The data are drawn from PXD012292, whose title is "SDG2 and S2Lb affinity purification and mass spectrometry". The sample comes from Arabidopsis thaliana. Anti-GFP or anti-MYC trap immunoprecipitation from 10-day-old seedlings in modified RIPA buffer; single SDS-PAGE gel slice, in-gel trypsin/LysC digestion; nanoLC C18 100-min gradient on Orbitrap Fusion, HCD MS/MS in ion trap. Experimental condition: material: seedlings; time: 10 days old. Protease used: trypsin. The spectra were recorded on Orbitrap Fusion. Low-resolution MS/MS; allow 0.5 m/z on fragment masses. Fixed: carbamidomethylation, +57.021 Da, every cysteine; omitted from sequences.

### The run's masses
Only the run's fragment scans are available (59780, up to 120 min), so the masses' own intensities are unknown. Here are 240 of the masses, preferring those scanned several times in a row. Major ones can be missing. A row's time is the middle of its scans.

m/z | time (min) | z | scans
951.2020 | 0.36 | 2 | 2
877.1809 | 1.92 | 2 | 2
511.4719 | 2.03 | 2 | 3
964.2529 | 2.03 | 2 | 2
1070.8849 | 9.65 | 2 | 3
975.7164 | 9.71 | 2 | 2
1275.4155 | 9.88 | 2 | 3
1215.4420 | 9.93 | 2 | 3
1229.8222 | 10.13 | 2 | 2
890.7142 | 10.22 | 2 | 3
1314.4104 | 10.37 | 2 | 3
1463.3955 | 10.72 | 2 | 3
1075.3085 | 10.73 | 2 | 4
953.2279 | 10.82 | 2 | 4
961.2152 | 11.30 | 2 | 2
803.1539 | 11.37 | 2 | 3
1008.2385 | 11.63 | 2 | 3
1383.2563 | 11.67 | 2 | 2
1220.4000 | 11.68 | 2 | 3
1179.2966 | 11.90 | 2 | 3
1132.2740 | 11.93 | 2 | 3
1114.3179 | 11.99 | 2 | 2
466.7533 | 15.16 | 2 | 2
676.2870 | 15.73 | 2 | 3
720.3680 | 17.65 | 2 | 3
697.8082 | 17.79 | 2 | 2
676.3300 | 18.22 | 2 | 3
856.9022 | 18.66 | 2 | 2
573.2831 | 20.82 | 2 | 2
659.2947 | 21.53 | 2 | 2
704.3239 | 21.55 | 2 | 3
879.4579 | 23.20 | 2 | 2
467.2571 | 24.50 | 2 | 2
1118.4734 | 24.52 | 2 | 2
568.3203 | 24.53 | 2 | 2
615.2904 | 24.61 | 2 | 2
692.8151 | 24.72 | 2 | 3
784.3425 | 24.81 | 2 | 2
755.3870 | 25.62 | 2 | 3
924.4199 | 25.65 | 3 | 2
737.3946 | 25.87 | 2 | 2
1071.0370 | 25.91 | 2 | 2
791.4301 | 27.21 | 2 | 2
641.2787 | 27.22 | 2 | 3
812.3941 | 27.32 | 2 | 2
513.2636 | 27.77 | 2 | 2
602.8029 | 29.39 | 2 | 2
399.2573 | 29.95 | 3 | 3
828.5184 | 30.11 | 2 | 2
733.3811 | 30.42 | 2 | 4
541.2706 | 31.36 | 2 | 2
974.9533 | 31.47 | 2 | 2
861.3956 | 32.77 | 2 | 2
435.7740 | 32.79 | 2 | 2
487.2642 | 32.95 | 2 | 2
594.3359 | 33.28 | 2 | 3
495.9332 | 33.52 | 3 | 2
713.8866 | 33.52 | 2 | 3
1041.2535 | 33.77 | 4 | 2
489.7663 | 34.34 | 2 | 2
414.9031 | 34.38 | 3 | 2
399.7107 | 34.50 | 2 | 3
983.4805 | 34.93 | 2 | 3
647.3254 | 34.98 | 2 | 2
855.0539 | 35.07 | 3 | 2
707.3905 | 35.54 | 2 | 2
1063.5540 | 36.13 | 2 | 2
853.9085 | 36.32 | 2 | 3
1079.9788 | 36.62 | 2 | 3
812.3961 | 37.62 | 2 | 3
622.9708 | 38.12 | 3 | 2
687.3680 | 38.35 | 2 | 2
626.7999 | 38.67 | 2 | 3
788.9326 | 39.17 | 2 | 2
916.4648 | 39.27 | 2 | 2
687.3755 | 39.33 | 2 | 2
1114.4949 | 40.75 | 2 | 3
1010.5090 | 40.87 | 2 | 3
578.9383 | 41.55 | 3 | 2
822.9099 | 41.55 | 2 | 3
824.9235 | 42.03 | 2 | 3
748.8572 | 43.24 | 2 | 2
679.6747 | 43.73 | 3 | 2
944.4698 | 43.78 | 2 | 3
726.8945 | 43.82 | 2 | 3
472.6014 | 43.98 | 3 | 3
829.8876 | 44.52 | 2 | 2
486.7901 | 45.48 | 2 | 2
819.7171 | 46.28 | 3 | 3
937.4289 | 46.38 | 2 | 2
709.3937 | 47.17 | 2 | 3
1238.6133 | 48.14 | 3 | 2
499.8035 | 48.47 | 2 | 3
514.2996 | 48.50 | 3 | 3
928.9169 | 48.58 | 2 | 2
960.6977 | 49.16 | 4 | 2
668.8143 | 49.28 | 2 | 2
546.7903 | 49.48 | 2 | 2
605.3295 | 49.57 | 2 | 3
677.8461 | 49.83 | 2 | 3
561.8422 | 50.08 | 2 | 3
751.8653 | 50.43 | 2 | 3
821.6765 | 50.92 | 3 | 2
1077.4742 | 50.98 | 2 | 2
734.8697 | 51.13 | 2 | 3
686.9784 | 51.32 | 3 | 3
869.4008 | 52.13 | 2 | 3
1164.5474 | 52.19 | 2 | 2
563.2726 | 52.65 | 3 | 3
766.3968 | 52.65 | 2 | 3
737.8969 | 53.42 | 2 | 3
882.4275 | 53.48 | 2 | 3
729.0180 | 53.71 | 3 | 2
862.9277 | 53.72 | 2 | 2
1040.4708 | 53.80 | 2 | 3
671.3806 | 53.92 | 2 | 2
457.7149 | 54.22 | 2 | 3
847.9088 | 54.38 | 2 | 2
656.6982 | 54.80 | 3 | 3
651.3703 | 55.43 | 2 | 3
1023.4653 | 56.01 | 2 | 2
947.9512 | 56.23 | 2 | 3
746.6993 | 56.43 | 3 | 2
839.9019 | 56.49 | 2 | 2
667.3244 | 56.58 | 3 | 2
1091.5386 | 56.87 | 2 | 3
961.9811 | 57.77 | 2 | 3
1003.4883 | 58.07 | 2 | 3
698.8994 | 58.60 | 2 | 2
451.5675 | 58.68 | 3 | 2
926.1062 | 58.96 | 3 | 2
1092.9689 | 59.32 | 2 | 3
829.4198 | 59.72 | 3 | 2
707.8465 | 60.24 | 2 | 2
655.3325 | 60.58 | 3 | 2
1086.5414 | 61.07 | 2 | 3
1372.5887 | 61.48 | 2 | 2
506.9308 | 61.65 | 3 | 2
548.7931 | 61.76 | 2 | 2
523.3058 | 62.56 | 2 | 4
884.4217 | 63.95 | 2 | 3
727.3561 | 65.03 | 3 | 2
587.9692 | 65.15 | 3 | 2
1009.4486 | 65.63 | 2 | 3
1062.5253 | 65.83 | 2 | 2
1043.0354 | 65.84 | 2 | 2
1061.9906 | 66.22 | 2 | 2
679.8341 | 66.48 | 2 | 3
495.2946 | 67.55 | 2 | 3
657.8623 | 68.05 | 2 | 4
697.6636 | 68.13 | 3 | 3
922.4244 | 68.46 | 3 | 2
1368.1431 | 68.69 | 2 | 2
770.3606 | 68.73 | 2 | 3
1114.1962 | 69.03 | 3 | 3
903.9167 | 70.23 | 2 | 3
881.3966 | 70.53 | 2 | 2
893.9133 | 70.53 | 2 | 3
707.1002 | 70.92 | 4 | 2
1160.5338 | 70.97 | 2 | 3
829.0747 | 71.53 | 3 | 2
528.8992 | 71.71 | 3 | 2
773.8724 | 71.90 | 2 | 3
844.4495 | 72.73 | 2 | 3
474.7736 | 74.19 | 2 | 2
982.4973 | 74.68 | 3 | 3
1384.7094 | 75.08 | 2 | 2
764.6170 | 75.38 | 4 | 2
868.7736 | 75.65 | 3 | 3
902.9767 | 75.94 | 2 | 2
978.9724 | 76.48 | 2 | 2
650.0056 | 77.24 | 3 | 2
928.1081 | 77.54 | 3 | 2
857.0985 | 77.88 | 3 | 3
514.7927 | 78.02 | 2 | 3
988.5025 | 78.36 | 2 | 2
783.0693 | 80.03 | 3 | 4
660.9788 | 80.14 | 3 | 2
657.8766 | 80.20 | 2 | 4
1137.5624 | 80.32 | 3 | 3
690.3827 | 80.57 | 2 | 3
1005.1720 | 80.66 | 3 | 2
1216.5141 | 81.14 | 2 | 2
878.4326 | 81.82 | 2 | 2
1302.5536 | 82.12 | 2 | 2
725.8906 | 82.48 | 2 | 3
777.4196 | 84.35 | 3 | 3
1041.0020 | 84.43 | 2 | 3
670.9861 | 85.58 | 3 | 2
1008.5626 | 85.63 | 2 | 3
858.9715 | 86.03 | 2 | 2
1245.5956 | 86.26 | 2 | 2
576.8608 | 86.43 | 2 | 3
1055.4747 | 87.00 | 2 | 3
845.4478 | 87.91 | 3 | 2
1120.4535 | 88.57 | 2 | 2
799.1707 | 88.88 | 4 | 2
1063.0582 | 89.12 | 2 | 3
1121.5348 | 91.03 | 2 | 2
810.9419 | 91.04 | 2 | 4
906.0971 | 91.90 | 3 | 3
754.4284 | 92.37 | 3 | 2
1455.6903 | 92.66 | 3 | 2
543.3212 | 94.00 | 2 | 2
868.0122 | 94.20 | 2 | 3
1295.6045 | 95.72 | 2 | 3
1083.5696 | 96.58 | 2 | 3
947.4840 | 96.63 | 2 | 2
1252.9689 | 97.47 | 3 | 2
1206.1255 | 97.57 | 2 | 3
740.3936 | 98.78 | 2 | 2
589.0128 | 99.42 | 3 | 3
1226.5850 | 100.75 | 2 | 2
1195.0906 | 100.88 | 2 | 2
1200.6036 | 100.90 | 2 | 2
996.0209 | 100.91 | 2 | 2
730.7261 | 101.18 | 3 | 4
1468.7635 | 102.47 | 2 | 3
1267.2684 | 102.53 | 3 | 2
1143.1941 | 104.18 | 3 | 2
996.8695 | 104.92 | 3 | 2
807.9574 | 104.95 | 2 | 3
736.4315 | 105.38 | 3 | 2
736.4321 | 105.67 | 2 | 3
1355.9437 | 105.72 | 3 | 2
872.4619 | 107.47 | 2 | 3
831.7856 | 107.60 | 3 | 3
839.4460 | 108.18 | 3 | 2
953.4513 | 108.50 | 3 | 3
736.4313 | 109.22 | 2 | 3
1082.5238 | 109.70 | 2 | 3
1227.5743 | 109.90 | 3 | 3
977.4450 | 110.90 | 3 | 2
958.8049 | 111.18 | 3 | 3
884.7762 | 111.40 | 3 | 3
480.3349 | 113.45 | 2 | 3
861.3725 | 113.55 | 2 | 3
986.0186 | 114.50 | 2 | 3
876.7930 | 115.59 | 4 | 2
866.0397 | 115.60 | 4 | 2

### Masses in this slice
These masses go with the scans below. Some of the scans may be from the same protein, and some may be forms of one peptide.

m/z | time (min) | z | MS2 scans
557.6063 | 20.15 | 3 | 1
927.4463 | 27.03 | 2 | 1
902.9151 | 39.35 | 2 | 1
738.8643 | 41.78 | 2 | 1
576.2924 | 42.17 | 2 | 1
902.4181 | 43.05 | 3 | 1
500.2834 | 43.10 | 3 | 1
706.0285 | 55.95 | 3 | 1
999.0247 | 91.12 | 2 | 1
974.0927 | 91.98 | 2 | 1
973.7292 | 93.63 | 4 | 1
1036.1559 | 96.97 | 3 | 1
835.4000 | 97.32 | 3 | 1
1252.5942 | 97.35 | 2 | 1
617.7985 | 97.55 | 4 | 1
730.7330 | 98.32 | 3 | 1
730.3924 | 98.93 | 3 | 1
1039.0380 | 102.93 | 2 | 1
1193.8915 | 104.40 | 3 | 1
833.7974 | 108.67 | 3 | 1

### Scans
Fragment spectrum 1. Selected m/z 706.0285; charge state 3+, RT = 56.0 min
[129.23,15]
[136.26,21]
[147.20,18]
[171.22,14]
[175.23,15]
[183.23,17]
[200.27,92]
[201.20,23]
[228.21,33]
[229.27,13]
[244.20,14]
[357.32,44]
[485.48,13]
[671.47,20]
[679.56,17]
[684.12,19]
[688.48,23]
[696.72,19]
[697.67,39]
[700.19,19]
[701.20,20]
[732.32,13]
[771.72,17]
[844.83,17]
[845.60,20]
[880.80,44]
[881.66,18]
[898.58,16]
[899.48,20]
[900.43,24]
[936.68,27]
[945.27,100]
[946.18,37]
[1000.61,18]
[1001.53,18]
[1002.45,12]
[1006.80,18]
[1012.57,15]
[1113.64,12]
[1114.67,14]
Peptide: NIEAFQNSVLGNNDKDPLK - very high, 99%
From: hypothetical protein (At3g16220, A0A7G2EQP8)
Peak annotations: 129.23 is y1-H2O | 147.20 is y1 | 200.27 is a2 | 228.21 is b2 | 357.32 is y3 | 700.19 is precursor-H2O+++ | 771.72 is y14++ | 844.83 is y15++ | 880.80 is y16++ or b16++ | 945.27 is y17++ | 1000.61 is y9 | 1001.53 is y18++ | 1113.64 is y10

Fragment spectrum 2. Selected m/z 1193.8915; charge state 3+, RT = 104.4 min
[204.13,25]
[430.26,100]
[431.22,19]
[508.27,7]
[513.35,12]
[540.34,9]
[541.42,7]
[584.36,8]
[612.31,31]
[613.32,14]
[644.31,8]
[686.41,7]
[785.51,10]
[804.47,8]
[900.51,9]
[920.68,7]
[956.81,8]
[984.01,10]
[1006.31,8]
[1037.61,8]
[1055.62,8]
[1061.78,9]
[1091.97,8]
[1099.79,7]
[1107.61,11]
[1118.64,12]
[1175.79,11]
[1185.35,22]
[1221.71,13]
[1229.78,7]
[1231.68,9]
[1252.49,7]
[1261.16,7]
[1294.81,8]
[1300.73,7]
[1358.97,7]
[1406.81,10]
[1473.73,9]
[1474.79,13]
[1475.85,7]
Peptide: FHDLVPIDGLWIDM(+15.99)NEVSNFCSGLCTIPEGK - high, 90%
From: Alpha-xylosidase 1 (XYL1, Q9S7Y7)
Peak annotations: 204.13 is y2 | 430.26 is y4 | 431.22 is y4 isotope | 513.35 is b4 | 584.36 is a5 | 612.31 is b5 | 613.32 is b5 isotope | 644.31 is y6 | 785.51 is y14++ | 900.51 is y8-NH3 | 956.81 is b16++ or y17++ | 1006.31 is b17++ | 1107.61 is b10 | 1221.71 is y11 | 1294.81 is b22-H2O++ | 1406.81 is b12

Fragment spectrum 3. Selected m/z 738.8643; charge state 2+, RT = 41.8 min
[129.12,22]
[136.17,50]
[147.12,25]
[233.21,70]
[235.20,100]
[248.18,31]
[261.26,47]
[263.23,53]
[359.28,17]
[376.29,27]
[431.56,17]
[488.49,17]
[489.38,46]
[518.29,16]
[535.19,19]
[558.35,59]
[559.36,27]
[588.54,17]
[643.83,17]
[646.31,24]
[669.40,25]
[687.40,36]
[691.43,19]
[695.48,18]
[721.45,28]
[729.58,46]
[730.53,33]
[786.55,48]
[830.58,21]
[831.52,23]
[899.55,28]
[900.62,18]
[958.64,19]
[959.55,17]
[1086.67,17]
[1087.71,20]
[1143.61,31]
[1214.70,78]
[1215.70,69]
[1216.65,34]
Peptide: YVADEIVEPEANK - very high, 99%
From: At1g13730 (At1g13730, Q9LMX6)
Peak annotations: 129.12 is y1-H2O | 147.12 is y1 | 235.20 is a2 | 261.26 is y2 | 263.23 is b2 | 558.35 is y5 | 559.36 is y5 isotope | 669.40 is y6-H2O | 687.40 is y6 | 691.43 is b6 | 729.58 is precursor-H2O++ | 786.55 is y7 | 899.55 is y8 | 900.62 is y8 isotope | 1143.61 is y10 | 1214.70 is y11 | 1215.70 is y11 isotope

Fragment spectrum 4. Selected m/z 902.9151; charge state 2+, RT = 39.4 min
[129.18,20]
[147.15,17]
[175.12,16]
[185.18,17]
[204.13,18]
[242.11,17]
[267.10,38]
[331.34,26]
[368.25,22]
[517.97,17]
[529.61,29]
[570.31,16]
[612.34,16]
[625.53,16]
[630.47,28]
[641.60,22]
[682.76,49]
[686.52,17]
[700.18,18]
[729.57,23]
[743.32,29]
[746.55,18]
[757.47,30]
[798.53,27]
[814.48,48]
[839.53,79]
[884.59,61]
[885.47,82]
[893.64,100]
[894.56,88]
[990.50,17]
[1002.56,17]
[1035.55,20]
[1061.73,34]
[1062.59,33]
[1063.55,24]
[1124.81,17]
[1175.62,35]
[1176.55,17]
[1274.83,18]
Peptide: EHTYVIGLEDEEENK - high, 90%
From: Alpha-xylosidase 1 (XYL1, Q9S7Y7)
Peak annotations: 129.18 is y1-H2O | 147.15 is y1 | 267.10 is b2 | 368.25 is b3 | 612.34 is b5-H2O | 630.47 is b5 | 743.32 is b6 | 893.64 is precursor-H2O++ | 1175.62 is y10 | 1176.55 is y10 isotope | 1274.83 is y11

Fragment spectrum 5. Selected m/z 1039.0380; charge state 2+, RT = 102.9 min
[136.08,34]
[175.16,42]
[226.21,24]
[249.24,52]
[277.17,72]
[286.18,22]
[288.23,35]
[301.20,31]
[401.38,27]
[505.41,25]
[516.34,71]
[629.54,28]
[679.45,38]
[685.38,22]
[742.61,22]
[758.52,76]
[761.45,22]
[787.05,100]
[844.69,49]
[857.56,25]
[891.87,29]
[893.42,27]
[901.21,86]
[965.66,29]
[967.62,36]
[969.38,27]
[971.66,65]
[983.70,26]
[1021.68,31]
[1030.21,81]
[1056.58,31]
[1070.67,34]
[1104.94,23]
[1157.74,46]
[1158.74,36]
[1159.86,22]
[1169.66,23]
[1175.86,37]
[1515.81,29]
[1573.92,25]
Peptide: YIIDGPNM(+15.99)SVNDIIDILR - very high, 99%
From: NAD-dependent epimerase/dehydratase domain-containing protein (At1g09490, A0A178WBP0)
Peak annotations: 175.16 is y1 | 249.24 is a2 | 277.17 is b2 | 288.23 is y2 | 401.38 is y3 | 505.41 is b4 | 516.34 is y4 | 629.54 is y5 | 742.61 is y6 | 758.52 is y13++ | 787.05 is y14++ | 844.69 is y15++ | 857.56 is y7 | 901.21 is y16++ | 971.66 is y8 | 1030.21 is precursor-H2O++ | 1070.67 is y9 | 1157.74 is y10 | 1158.74 is y10 isotope | 1515.81 is y13

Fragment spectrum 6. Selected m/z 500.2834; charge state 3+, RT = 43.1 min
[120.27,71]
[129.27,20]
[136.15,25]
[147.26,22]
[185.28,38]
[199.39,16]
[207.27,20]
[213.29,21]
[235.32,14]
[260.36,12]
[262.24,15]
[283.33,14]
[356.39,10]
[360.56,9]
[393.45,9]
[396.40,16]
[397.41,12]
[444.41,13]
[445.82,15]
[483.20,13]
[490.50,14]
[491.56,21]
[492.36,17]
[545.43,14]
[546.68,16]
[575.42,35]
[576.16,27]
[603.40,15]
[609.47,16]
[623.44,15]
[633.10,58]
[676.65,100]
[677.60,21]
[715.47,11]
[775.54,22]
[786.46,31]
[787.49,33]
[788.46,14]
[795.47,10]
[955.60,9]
Peptide: FSDVRDVALVHIK - very high, 99%
From: NAD-dependent epimerase/dehydratase domain-containing protein (At1g09490, A0A178WBP0)
Peak annotations: 120.27 is imm F | 147.26 is y1 | 199.39 is y3++ | 260.36 is y2 | 360.56 is b6++ | 575.42 is y10++ | 609.47 is y5 | 633.10 is y11++ | 676.65 is y12++

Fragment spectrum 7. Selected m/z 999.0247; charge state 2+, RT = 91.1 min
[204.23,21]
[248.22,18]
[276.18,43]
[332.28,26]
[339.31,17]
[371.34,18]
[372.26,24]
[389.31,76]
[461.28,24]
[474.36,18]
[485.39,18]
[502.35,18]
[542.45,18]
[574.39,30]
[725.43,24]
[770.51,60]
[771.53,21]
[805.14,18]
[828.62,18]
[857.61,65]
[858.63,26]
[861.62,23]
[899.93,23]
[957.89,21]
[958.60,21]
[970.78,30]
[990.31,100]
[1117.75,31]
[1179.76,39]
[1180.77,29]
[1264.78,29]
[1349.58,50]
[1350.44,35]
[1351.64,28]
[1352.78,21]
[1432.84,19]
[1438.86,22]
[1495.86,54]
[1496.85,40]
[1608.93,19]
Peptide: QFLLGSSFM(+15.99)ISPVLEQGK - very high, 99%
From: Alpha-xylosidase 1 (XYL1, Q9S7Y7)
Peak annotations: 204.23 is y2 | 248.22 is a2 | 276.18 is b2 | 332.28 is y3 | 371.34 is b3-H2O | 372.26 is b3-NH3 | 389.31 is b3 | 461.28 is y4 | 474.36 is a4 | 485.39 is b4-NH3 | 502.35 is b4 | 542.45 is b5-NH3 | 574.39 is y5 | 770.51 is y7 | 771.53 is y7 isotope | 805.14 is y15++ | 857.61 is y8 | 858.63 is y8 isotope | 861.62 is y16++ | 970.78 is y9 | 990.31 is precursor-H2O++ | 1117.75 is y10 | 1264.78 is y11 | 1438.86 is y13 | 1495.86 is y14 | 1496.85 is y14 isotope | 1608.93 is y15

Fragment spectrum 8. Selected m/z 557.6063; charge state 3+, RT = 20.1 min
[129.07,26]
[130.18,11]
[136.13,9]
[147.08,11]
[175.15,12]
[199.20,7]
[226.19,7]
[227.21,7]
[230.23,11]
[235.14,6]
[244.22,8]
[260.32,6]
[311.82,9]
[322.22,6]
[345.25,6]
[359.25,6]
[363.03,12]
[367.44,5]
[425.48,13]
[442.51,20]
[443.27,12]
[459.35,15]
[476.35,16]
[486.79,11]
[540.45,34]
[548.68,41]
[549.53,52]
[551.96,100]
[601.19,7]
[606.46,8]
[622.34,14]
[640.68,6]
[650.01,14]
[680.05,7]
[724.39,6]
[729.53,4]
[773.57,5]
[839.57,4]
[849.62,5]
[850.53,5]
Peptide: EDKPHGSAGGLYHFR - very high, 99%
From: Uncharacterized protein (AN1_LOCUS6532, A0A654EU67)
Peak annotations: 136.13 is imm Y | 175.15 is y1 | 230.23 is y3++ | 311.82 is y4++ | 322.22 is y2 | 345.25 is a3 | 425.48 is y7++ | 459.35 is y3 | 476.35 is y13+++ | 551.96 is precursor-H2O+++ | 601.19 is y11++ | 622.34 is y4 | 650.01 is y12++ | 849.62 is y7

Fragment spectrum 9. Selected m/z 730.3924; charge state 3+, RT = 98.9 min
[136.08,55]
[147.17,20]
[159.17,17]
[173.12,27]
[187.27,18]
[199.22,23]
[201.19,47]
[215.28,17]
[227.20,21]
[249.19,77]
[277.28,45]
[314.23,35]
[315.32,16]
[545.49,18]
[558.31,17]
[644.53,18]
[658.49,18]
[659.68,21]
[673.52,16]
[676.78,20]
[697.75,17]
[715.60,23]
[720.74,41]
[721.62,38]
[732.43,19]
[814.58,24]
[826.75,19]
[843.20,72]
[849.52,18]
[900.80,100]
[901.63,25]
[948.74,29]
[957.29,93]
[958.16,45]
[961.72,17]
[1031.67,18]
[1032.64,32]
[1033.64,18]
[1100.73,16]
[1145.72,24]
Against scan 5, the neutral mass is about 112.09 Da heavier. Shared peaks include that scan's b2. Moved by the same mass, divided by the ion's charge: that scan's y13++ to 814.58 (y14++ here), y14++ to 843.20 (y15++ here), y15++ to 900.80 (y16++ here), y16++ to 957.29 (y17++ here).
Peptide: YIIDGPNMSVNDIIDILRK - high, 90%
From: NAD-dependent epimerase/dehydratase domain-containing protein (At1g09490, A0A178WBP0)
Peak annotations: 136.08 is imm Y | 147.17 is y1 | 249.19 is a2 | 277.28 is b2 | 644.53 is y5 | 814.58 is y14++ | 843.20 is y15++ | 900.80 is y16++ | 957.29 is y17++

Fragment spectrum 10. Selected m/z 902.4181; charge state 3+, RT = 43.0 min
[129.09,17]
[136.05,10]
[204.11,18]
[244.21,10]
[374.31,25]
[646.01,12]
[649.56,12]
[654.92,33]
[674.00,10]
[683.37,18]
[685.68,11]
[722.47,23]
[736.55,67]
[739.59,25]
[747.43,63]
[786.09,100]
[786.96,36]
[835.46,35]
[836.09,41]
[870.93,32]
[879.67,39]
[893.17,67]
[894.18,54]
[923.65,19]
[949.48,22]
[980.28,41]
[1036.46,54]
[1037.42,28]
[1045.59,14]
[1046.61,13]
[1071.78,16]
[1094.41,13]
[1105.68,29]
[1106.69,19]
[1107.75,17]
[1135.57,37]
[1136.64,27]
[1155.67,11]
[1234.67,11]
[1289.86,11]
Peptide: KEEAIEHLGADDYVVSSDPAEM(+15.99)QR - high, 90%
From: Cinnamyl alcohol dehydrogenase 4 (CAD4, P48523)
Peak annotations: 136.05 is imm Y | 374.31 is y6++ | 646.01 is b12-H2O++ | 654.92 is b12++ | 683.37 is b6-NH3 | 736.55 is b13++ | 747.43 is y6 | 786.09 is b14++ | 835.46 is b15++ | 949.48 is y8 | 980.28 is b18++ | 1036.46 is y9 | 1037.42 is y9 isotope | 1135.57 is y10 | 1136.64 is y10 isotope | 1234.67 is y11

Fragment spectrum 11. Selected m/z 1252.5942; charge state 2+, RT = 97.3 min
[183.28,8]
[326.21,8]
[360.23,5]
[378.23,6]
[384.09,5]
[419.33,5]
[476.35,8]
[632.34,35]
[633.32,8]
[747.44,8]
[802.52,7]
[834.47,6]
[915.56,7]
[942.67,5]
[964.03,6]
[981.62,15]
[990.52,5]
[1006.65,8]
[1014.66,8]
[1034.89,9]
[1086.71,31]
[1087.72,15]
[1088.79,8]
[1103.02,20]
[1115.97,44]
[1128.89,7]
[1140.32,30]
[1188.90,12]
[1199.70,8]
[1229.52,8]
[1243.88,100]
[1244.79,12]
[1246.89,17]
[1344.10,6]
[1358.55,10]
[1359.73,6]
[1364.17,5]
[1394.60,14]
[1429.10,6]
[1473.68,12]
Peptide: QPPIGPNDLVDETFFSDPSLCR - very high, 99%
From: NAD-dependent epimerase/dehydratase domain-containing protein (At1g09490, A0A178WBP0)
Peak annotations: 419.33 is b4-NH3 | 476.35 is b5-NH3 | 632.34 is y5 | 633.32 is y5 isotope | 747.44 is y6 | 802.52 is b8-NH3 | 834.47 is y7 | 915.56 is b9-NH3 | 981.62 is y8 | 1006.65 is y17++ | 1014.66 is b10-NH3 | 1034.89 is y18++ | 1140.32 is y20++ | 1188.90 is y21++ | 1229.52 is y10 | 1243.88 is precursor-H2O++ | 1358.55 is y11 | 1473.68 is y12

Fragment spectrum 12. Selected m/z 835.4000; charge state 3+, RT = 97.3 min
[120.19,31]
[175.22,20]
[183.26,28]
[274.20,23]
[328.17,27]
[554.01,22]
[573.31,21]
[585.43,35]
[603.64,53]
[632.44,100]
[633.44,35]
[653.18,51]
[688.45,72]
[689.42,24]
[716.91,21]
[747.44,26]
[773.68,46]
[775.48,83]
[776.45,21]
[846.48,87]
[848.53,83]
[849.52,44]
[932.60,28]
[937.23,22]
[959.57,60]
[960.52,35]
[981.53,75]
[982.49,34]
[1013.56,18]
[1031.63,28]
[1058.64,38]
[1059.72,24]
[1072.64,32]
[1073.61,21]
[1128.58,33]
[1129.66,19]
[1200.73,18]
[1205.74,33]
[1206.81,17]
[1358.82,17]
The same neutral mass as scan 11, in a different charge state and at about the same time. The peaks in common include that scan's y5, y6 and y8.
Peptide: QPPIGPNDLVDETFFSDPSLCR - high, 90%
From: NAD-dependent epimerase/dehydratase domain-containing protein (At1g09490, A0A178WBP0)
Peak annotations: 120.19 is imm F | 175.22 is y1 | 573.31 is b6-NH3 | 632.44 is y5 | 633.44 is y5 isotope | 747.44 is y6 | 932.60 is b9 | 937.23 is b17++ | 981.53 is y8 | 982.49 is y8 isotope | 1013.56 is b10-H2O | 1031.63 is b10 | 1128.58 is y9 | 1129.66 is y9 isotope | 1358.82 is y11 or b13-H2O

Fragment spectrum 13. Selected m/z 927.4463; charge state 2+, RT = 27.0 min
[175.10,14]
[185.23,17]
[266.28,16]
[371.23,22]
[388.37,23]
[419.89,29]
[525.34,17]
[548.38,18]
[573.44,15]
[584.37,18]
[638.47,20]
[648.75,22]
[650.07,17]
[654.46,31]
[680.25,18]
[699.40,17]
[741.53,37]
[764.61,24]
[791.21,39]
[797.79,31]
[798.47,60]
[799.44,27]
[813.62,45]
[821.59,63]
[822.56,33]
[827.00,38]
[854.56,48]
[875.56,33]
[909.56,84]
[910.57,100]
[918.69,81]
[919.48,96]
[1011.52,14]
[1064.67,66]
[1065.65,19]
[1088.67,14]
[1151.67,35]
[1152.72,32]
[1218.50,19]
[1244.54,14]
Peptide: VICCGICHTDIHQIK - very high, 99%
From: Cinnamyl alcohol dehydrogenase 4 (CAD4, P48523)
Peak annotations: 185.23 is a2 | 371.23 is y3-NH3 | 388.37 is y3 | 525.34 is y4 | 638.47 is y5 | 741.53 is y12++ | 821.59 is y13++ | 854.56 is y7 | 918.69 is precursor-H2O++ | 1151.67 is y9 | 1152.72 is y9 isotope

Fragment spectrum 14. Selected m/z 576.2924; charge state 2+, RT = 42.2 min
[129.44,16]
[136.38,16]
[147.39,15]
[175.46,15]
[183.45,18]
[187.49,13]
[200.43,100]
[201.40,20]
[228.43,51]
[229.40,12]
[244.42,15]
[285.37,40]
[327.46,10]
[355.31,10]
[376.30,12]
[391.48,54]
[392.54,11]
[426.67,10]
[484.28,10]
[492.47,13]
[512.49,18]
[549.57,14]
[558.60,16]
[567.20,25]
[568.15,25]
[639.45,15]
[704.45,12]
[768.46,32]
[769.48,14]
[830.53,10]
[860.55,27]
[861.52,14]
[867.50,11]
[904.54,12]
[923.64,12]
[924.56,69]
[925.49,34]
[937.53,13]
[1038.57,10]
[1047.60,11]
Peptide: NLGVEFTPM(+15.99)K - very high, 99%
From: NAD-dependent epimerase/dehydratase domain-containing protein (At1g09490, A0A178WBP0)
Peak annotations: 129.44 is y1-H2O | 147.39 is y1 | 200.43 is a2 | 228.43 is b2 | 285.37 is b3 | 391.48 is y3 | 392.54 is y3 isotope | 492.47 is y4 | 639.45 is y5 | 768.46 is y6 | 769.48 is y6 isotope | 867.50 is y7 | 924.56 is y8 | 925.49 is y8 isotope

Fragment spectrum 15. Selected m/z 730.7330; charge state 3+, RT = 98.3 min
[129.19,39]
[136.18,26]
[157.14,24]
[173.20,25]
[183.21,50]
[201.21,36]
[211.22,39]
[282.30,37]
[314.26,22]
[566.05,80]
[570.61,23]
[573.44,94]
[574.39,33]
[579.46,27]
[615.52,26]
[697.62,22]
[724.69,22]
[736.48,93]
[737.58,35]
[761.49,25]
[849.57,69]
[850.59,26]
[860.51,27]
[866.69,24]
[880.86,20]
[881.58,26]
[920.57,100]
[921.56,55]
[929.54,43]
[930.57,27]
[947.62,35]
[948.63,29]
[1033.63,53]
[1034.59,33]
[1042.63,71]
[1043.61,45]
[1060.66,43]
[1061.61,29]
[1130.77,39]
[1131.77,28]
Peptide: EVFTHFVSLPLAIYPDLTK - very high, 99%
From: hypothetical protein (At3g16220, A0A7G2EQP8)
Peak annotations: 129.19 is y1-H2O | 136.18 is imm Y | 201.21 is a2 | 211.22 is b2-H2O | 566.05 is y10++ | 570.61 is b10-H2O++ | 573.44 is y5 | 574.39 is y5 isotope | 579.46 is b10++ | 736.48 is y6 | 737.58 is y6 isotope | 761.49 is b6 | 849.57 is y7 | 850.59 is y7 isotope | 860.51 is b7 | 920.57 is y8 | 921.56 is y8 isotope | 929.54 is b8-H2O | 930.57 is b8-H2O isotope | 947.62 is b8 | 1033.63 is y9 | 1034.59 is y9 isotope | 1042.63 is b9-H2O | 1043.61 is b9-H2O isotope | 1060.66 is b9 | 1061.61 is b9 isotope | 1130.77 is y10 | 1131.77 is y10 isotope

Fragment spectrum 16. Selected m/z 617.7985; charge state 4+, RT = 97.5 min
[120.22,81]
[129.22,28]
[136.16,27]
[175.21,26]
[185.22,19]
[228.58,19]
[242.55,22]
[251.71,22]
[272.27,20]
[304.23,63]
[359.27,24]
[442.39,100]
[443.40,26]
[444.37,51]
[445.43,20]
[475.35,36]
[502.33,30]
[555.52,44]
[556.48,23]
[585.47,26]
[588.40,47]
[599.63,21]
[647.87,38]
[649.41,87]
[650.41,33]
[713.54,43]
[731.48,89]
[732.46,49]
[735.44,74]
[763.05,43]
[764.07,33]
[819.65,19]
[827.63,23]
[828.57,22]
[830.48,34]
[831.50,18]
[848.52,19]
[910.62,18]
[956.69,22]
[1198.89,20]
Peptide: SEGDLFLNGAFFTPSGGGASSSYAK as its M+1 isotope - low, 50% / SEGDLFLN(+0.98)GAFFTPSGGGASSSYAK - very low, 20% / something else - very low, 30%
Deamidation and a 13C precursor both add about 1 Da.
From: Probable pectate lyase 5 (At1g67750, Q9FXD8), if the peptide is right
Peak annotations, assuming the first: 120.22 is imm F | 129.22 is y1-H2O | 136.16 is imm Y | 251.71 is b5++ | 502.33 is b5 | 555.52 is y5 | 585.47 is y13++ | 649.41 is b6 | 650.41 is b6 isotope | 713.54 is y7 | 827.63 is y9 | 848.52 is a8

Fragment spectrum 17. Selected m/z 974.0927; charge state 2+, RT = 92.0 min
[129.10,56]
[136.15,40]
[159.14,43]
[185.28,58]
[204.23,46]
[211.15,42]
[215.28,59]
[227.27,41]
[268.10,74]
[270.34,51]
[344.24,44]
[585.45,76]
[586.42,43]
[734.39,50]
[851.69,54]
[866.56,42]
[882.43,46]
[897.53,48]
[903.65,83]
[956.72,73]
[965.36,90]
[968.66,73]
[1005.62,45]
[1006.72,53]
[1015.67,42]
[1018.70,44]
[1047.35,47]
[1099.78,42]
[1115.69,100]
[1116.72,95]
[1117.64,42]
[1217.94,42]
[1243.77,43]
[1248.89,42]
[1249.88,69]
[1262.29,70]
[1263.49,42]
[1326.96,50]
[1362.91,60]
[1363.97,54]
Peptide: IRPPGFINLQILPELVK - high, 90%
From: NAD(P)H-quinone oxidoreductase subunit H, chloroplastic (ndhH, P56753)
Peak annotations: 129.10 is y1-H2O | 270.34 is b2 | 585.45 is y5 | 965.36 is precursor-H2O++ | 1249.88 is b11 | 1362.91 is b12 | 1363.97 is b12 isotope

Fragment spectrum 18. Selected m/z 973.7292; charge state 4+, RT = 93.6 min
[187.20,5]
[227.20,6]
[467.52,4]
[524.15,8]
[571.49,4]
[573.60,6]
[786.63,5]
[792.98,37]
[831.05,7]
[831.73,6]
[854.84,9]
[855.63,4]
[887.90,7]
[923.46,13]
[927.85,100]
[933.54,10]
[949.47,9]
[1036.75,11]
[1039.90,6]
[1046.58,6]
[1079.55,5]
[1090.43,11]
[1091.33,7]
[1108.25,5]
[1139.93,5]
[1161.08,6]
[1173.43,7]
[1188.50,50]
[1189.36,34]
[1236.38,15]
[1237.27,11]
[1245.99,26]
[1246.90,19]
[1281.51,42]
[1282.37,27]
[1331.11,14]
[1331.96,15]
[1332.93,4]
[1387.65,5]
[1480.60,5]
Peptide: VSPESASQFGELVADPVTNELLHYTEKPETFVSDR - high, 90%
From: Uncharacterized protein (AN1_LOCUS6532, A0A654EU67)
Peak annotations: 187.20 is b2 | 571.49 is b6 | 831.05 is y21+++ | 854.84 is y22+++ | 933.54 is b9 | 1039.90 is y17++ | 1090.43 is y18++ | 1108.25 is y29+++ | 1188.50 is y20++ | 1236.38 is y33+++ or y21-H2O++ | 1245.99 is y21++ | 1281.51 is y22++ | 1331.11 is y23++ | 1387.65 is y24++ | 1480.60 is y26++

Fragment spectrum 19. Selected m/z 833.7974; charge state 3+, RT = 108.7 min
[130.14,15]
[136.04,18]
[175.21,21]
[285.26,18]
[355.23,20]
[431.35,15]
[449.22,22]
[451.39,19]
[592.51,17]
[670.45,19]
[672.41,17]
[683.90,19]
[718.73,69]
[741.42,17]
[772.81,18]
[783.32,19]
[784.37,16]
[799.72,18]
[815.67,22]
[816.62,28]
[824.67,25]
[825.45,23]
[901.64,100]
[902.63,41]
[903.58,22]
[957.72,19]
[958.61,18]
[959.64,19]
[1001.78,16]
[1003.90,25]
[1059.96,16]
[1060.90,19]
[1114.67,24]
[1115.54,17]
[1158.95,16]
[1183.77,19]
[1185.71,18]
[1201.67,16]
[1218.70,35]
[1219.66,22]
Peptide: KELDALLSDESLANVPFLILGNK - high, 90%
From: a variant or close relative of Small COPII coat GTPase SAR1A (SAR1A, O04834)
Peak annotations: 431.35 is y4 | 451.39 is y8++ | 592.51 is b11-H2O++ | 670.45 is b6 | 741.42 is b14-H2O++ | 815.67 is y15++ | 901.64 is y8 | 902.63 is y8 isotope | 1114.67 is y10 | 1115.54 is y10 isotope | 1185.71 is y11 | 1201.67 is b11

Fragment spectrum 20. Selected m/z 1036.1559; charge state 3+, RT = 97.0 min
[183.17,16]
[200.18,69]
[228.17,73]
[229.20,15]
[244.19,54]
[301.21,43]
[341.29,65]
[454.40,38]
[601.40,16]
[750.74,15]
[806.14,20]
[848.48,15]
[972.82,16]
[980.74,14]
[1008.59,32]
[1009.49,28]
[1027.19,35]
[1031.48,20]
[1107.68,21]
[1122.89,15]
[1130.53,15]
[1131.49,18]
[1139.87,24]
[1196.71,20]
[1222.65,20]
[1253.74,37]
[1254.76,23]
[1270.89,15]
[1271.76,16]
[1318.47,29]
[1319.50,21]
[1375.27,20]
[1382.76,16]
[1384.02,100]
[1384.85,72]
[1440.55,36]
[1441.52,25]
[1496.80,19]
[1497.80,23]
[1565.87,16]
Peptide: NLIMEDSPSHIFLLNCDVCCSFPLPK - very high, 99%
From: Uncharacterized protein (AN1_LOCUS6532, A0A654EU67)
Peak annotations: 200.18 is a2 | 228.17 is b2 | 244.19 is y2 | 301.21 is y5++ or b5++ | 341.29 is b3 | 454.40 is y4 | 601.40 is y5 or b5 | 806.14 is b14++ | 848.48 is y7 | 1008.59 is y8 | 1107.68 is y9 | 1222.65 is y10 | 1253.74 is b21++ or y21++ | 1318.47 is y22++ or b22-H2O++ | 1382.76 is y11 | 1384.02 is y23++ | 1440.55 is y24++ | 1496.80 is y12 or y25++ | 1497.80 is b13

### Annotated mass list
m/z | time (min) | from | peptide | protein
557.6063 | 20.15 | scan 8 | EDKPHGSAGGLYHFR | Uncharacterized protein (A0A654EU67)
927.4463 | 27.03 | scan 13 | VICCGICHTDIHQIK | CAD4
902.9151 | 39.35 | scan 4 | EHTYVIGLEDEEENK | XYL1
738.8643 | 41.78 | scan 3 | YVADEIVEPEANK | At1g13730 (Q9LMX6)
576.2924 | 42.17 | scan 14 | NLGVEFTPM(+15.99)K | NAD-dependent epimerase/dehydratase domain-containing protein (A0A178WBP0)
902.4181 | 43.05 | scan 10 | KEEAIEHLGADDYVVSSDPAEM(+15.99)QR | CAD4
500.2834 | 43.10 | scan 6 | FSDVRDVALVHIK | NAD-dependent epimerase/dehydratase domain-containing protein (A0A178WBP0)
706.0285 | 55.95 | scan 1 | NIEAFQNSVLGNNDKDPLK | hypothetical protein (A0A7G2EQP8)
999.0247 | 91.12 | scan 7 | QFLLGSSFM(+15.99)ISPVLEQGK | XYL1
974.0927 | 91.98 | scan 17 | IRPPGFINLQILPELVK | ndhH
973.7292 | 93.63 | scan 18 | VSPESASQFGELVADPVTNELLHYTEKPETFVSDR | Uncharacterized protein (A0A654EU67)
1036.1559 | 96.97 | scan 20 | NLIMEDSPSHIFLLNCDVCCSFPLPK | Uncharacterized protein (A0A654EU67)
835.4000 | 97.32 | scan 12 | QPPIGPNDLVDETFFSDPSLCR | NAD-dependent epimerase/dehydratase domain-containing protein (A0A178WBP0)
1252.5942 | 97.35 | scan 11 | QPPIGPNDLVDETFFSDPSLCR | NAD-dependent epimerase/dehydratase domain-containing protein (A0A178WBP0)
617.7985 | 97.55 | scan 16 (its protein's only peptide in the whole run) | SEGDLFLNGAFFTPSGGGASSSYAK as its M+1 isotope (uncertain) | At1g67750, if the peptide is right (rests on one peptide)
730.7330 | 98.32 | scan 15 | EVFTHFVSLPLAIYPDLTK | hypothetical protein (A0A7G2EQP8)
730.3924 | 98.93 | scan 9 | YIIDGPNMSVNDIIDILRK | NAD-dependent epimerase/dehydratase domain-containing protein (A0A178WBP0)
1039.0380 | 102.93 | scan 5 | YIIDGPNM(+15.99)SVNDIIDILR | NAD-dependent epimerase/dehydratase domain-containing protein (A0A178WBP0)
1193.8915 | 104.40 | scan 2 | FHDLVPIDGLWIDM(+15.99)NEVSNFCSGLCTIPEGK | XYL1
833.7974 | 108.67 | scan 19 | KELDALLSDESLANVPFLILGNK | a variant or close relative of SAR1A

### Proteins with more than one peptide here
- Scans 1 and 15: 2 peptides of hypothetical protein (At3g16220, A0A7G2EQP8). These scans cover residues 34-71 of its 257 residues.
- Scans 2, 4 and 7: 3 peptides of Alpha-xylosidase 1 (XYL1, Q9S7Y7). These scans cover residues 428-458, 689-706 and 875-889 of its 915 residues.
- Scans 5, 6, 9, 11, 12 and 14: 5 peptides of NAD-dependent epimerase/dehydratase domain-containing protein (At1g09490, A0A178WBP0). These scans cover residues 136-157, 226-238, 249-267 and 297-306 of its 322 residues.
- Scans 8, 18 and 20: 3 peptides of Uncharacterized protein (AN1_LOCUS6532, A0A654EU67). These scans cover residues 91-131 and 150-184 of its 415 residues.
- Scans 10 and 13: 2 peptides of Cinnamyl alcohol dehydrogenase 4 (CAD4, P48523). These scans cover residues 42-56 and 218-241 of its 365 residues.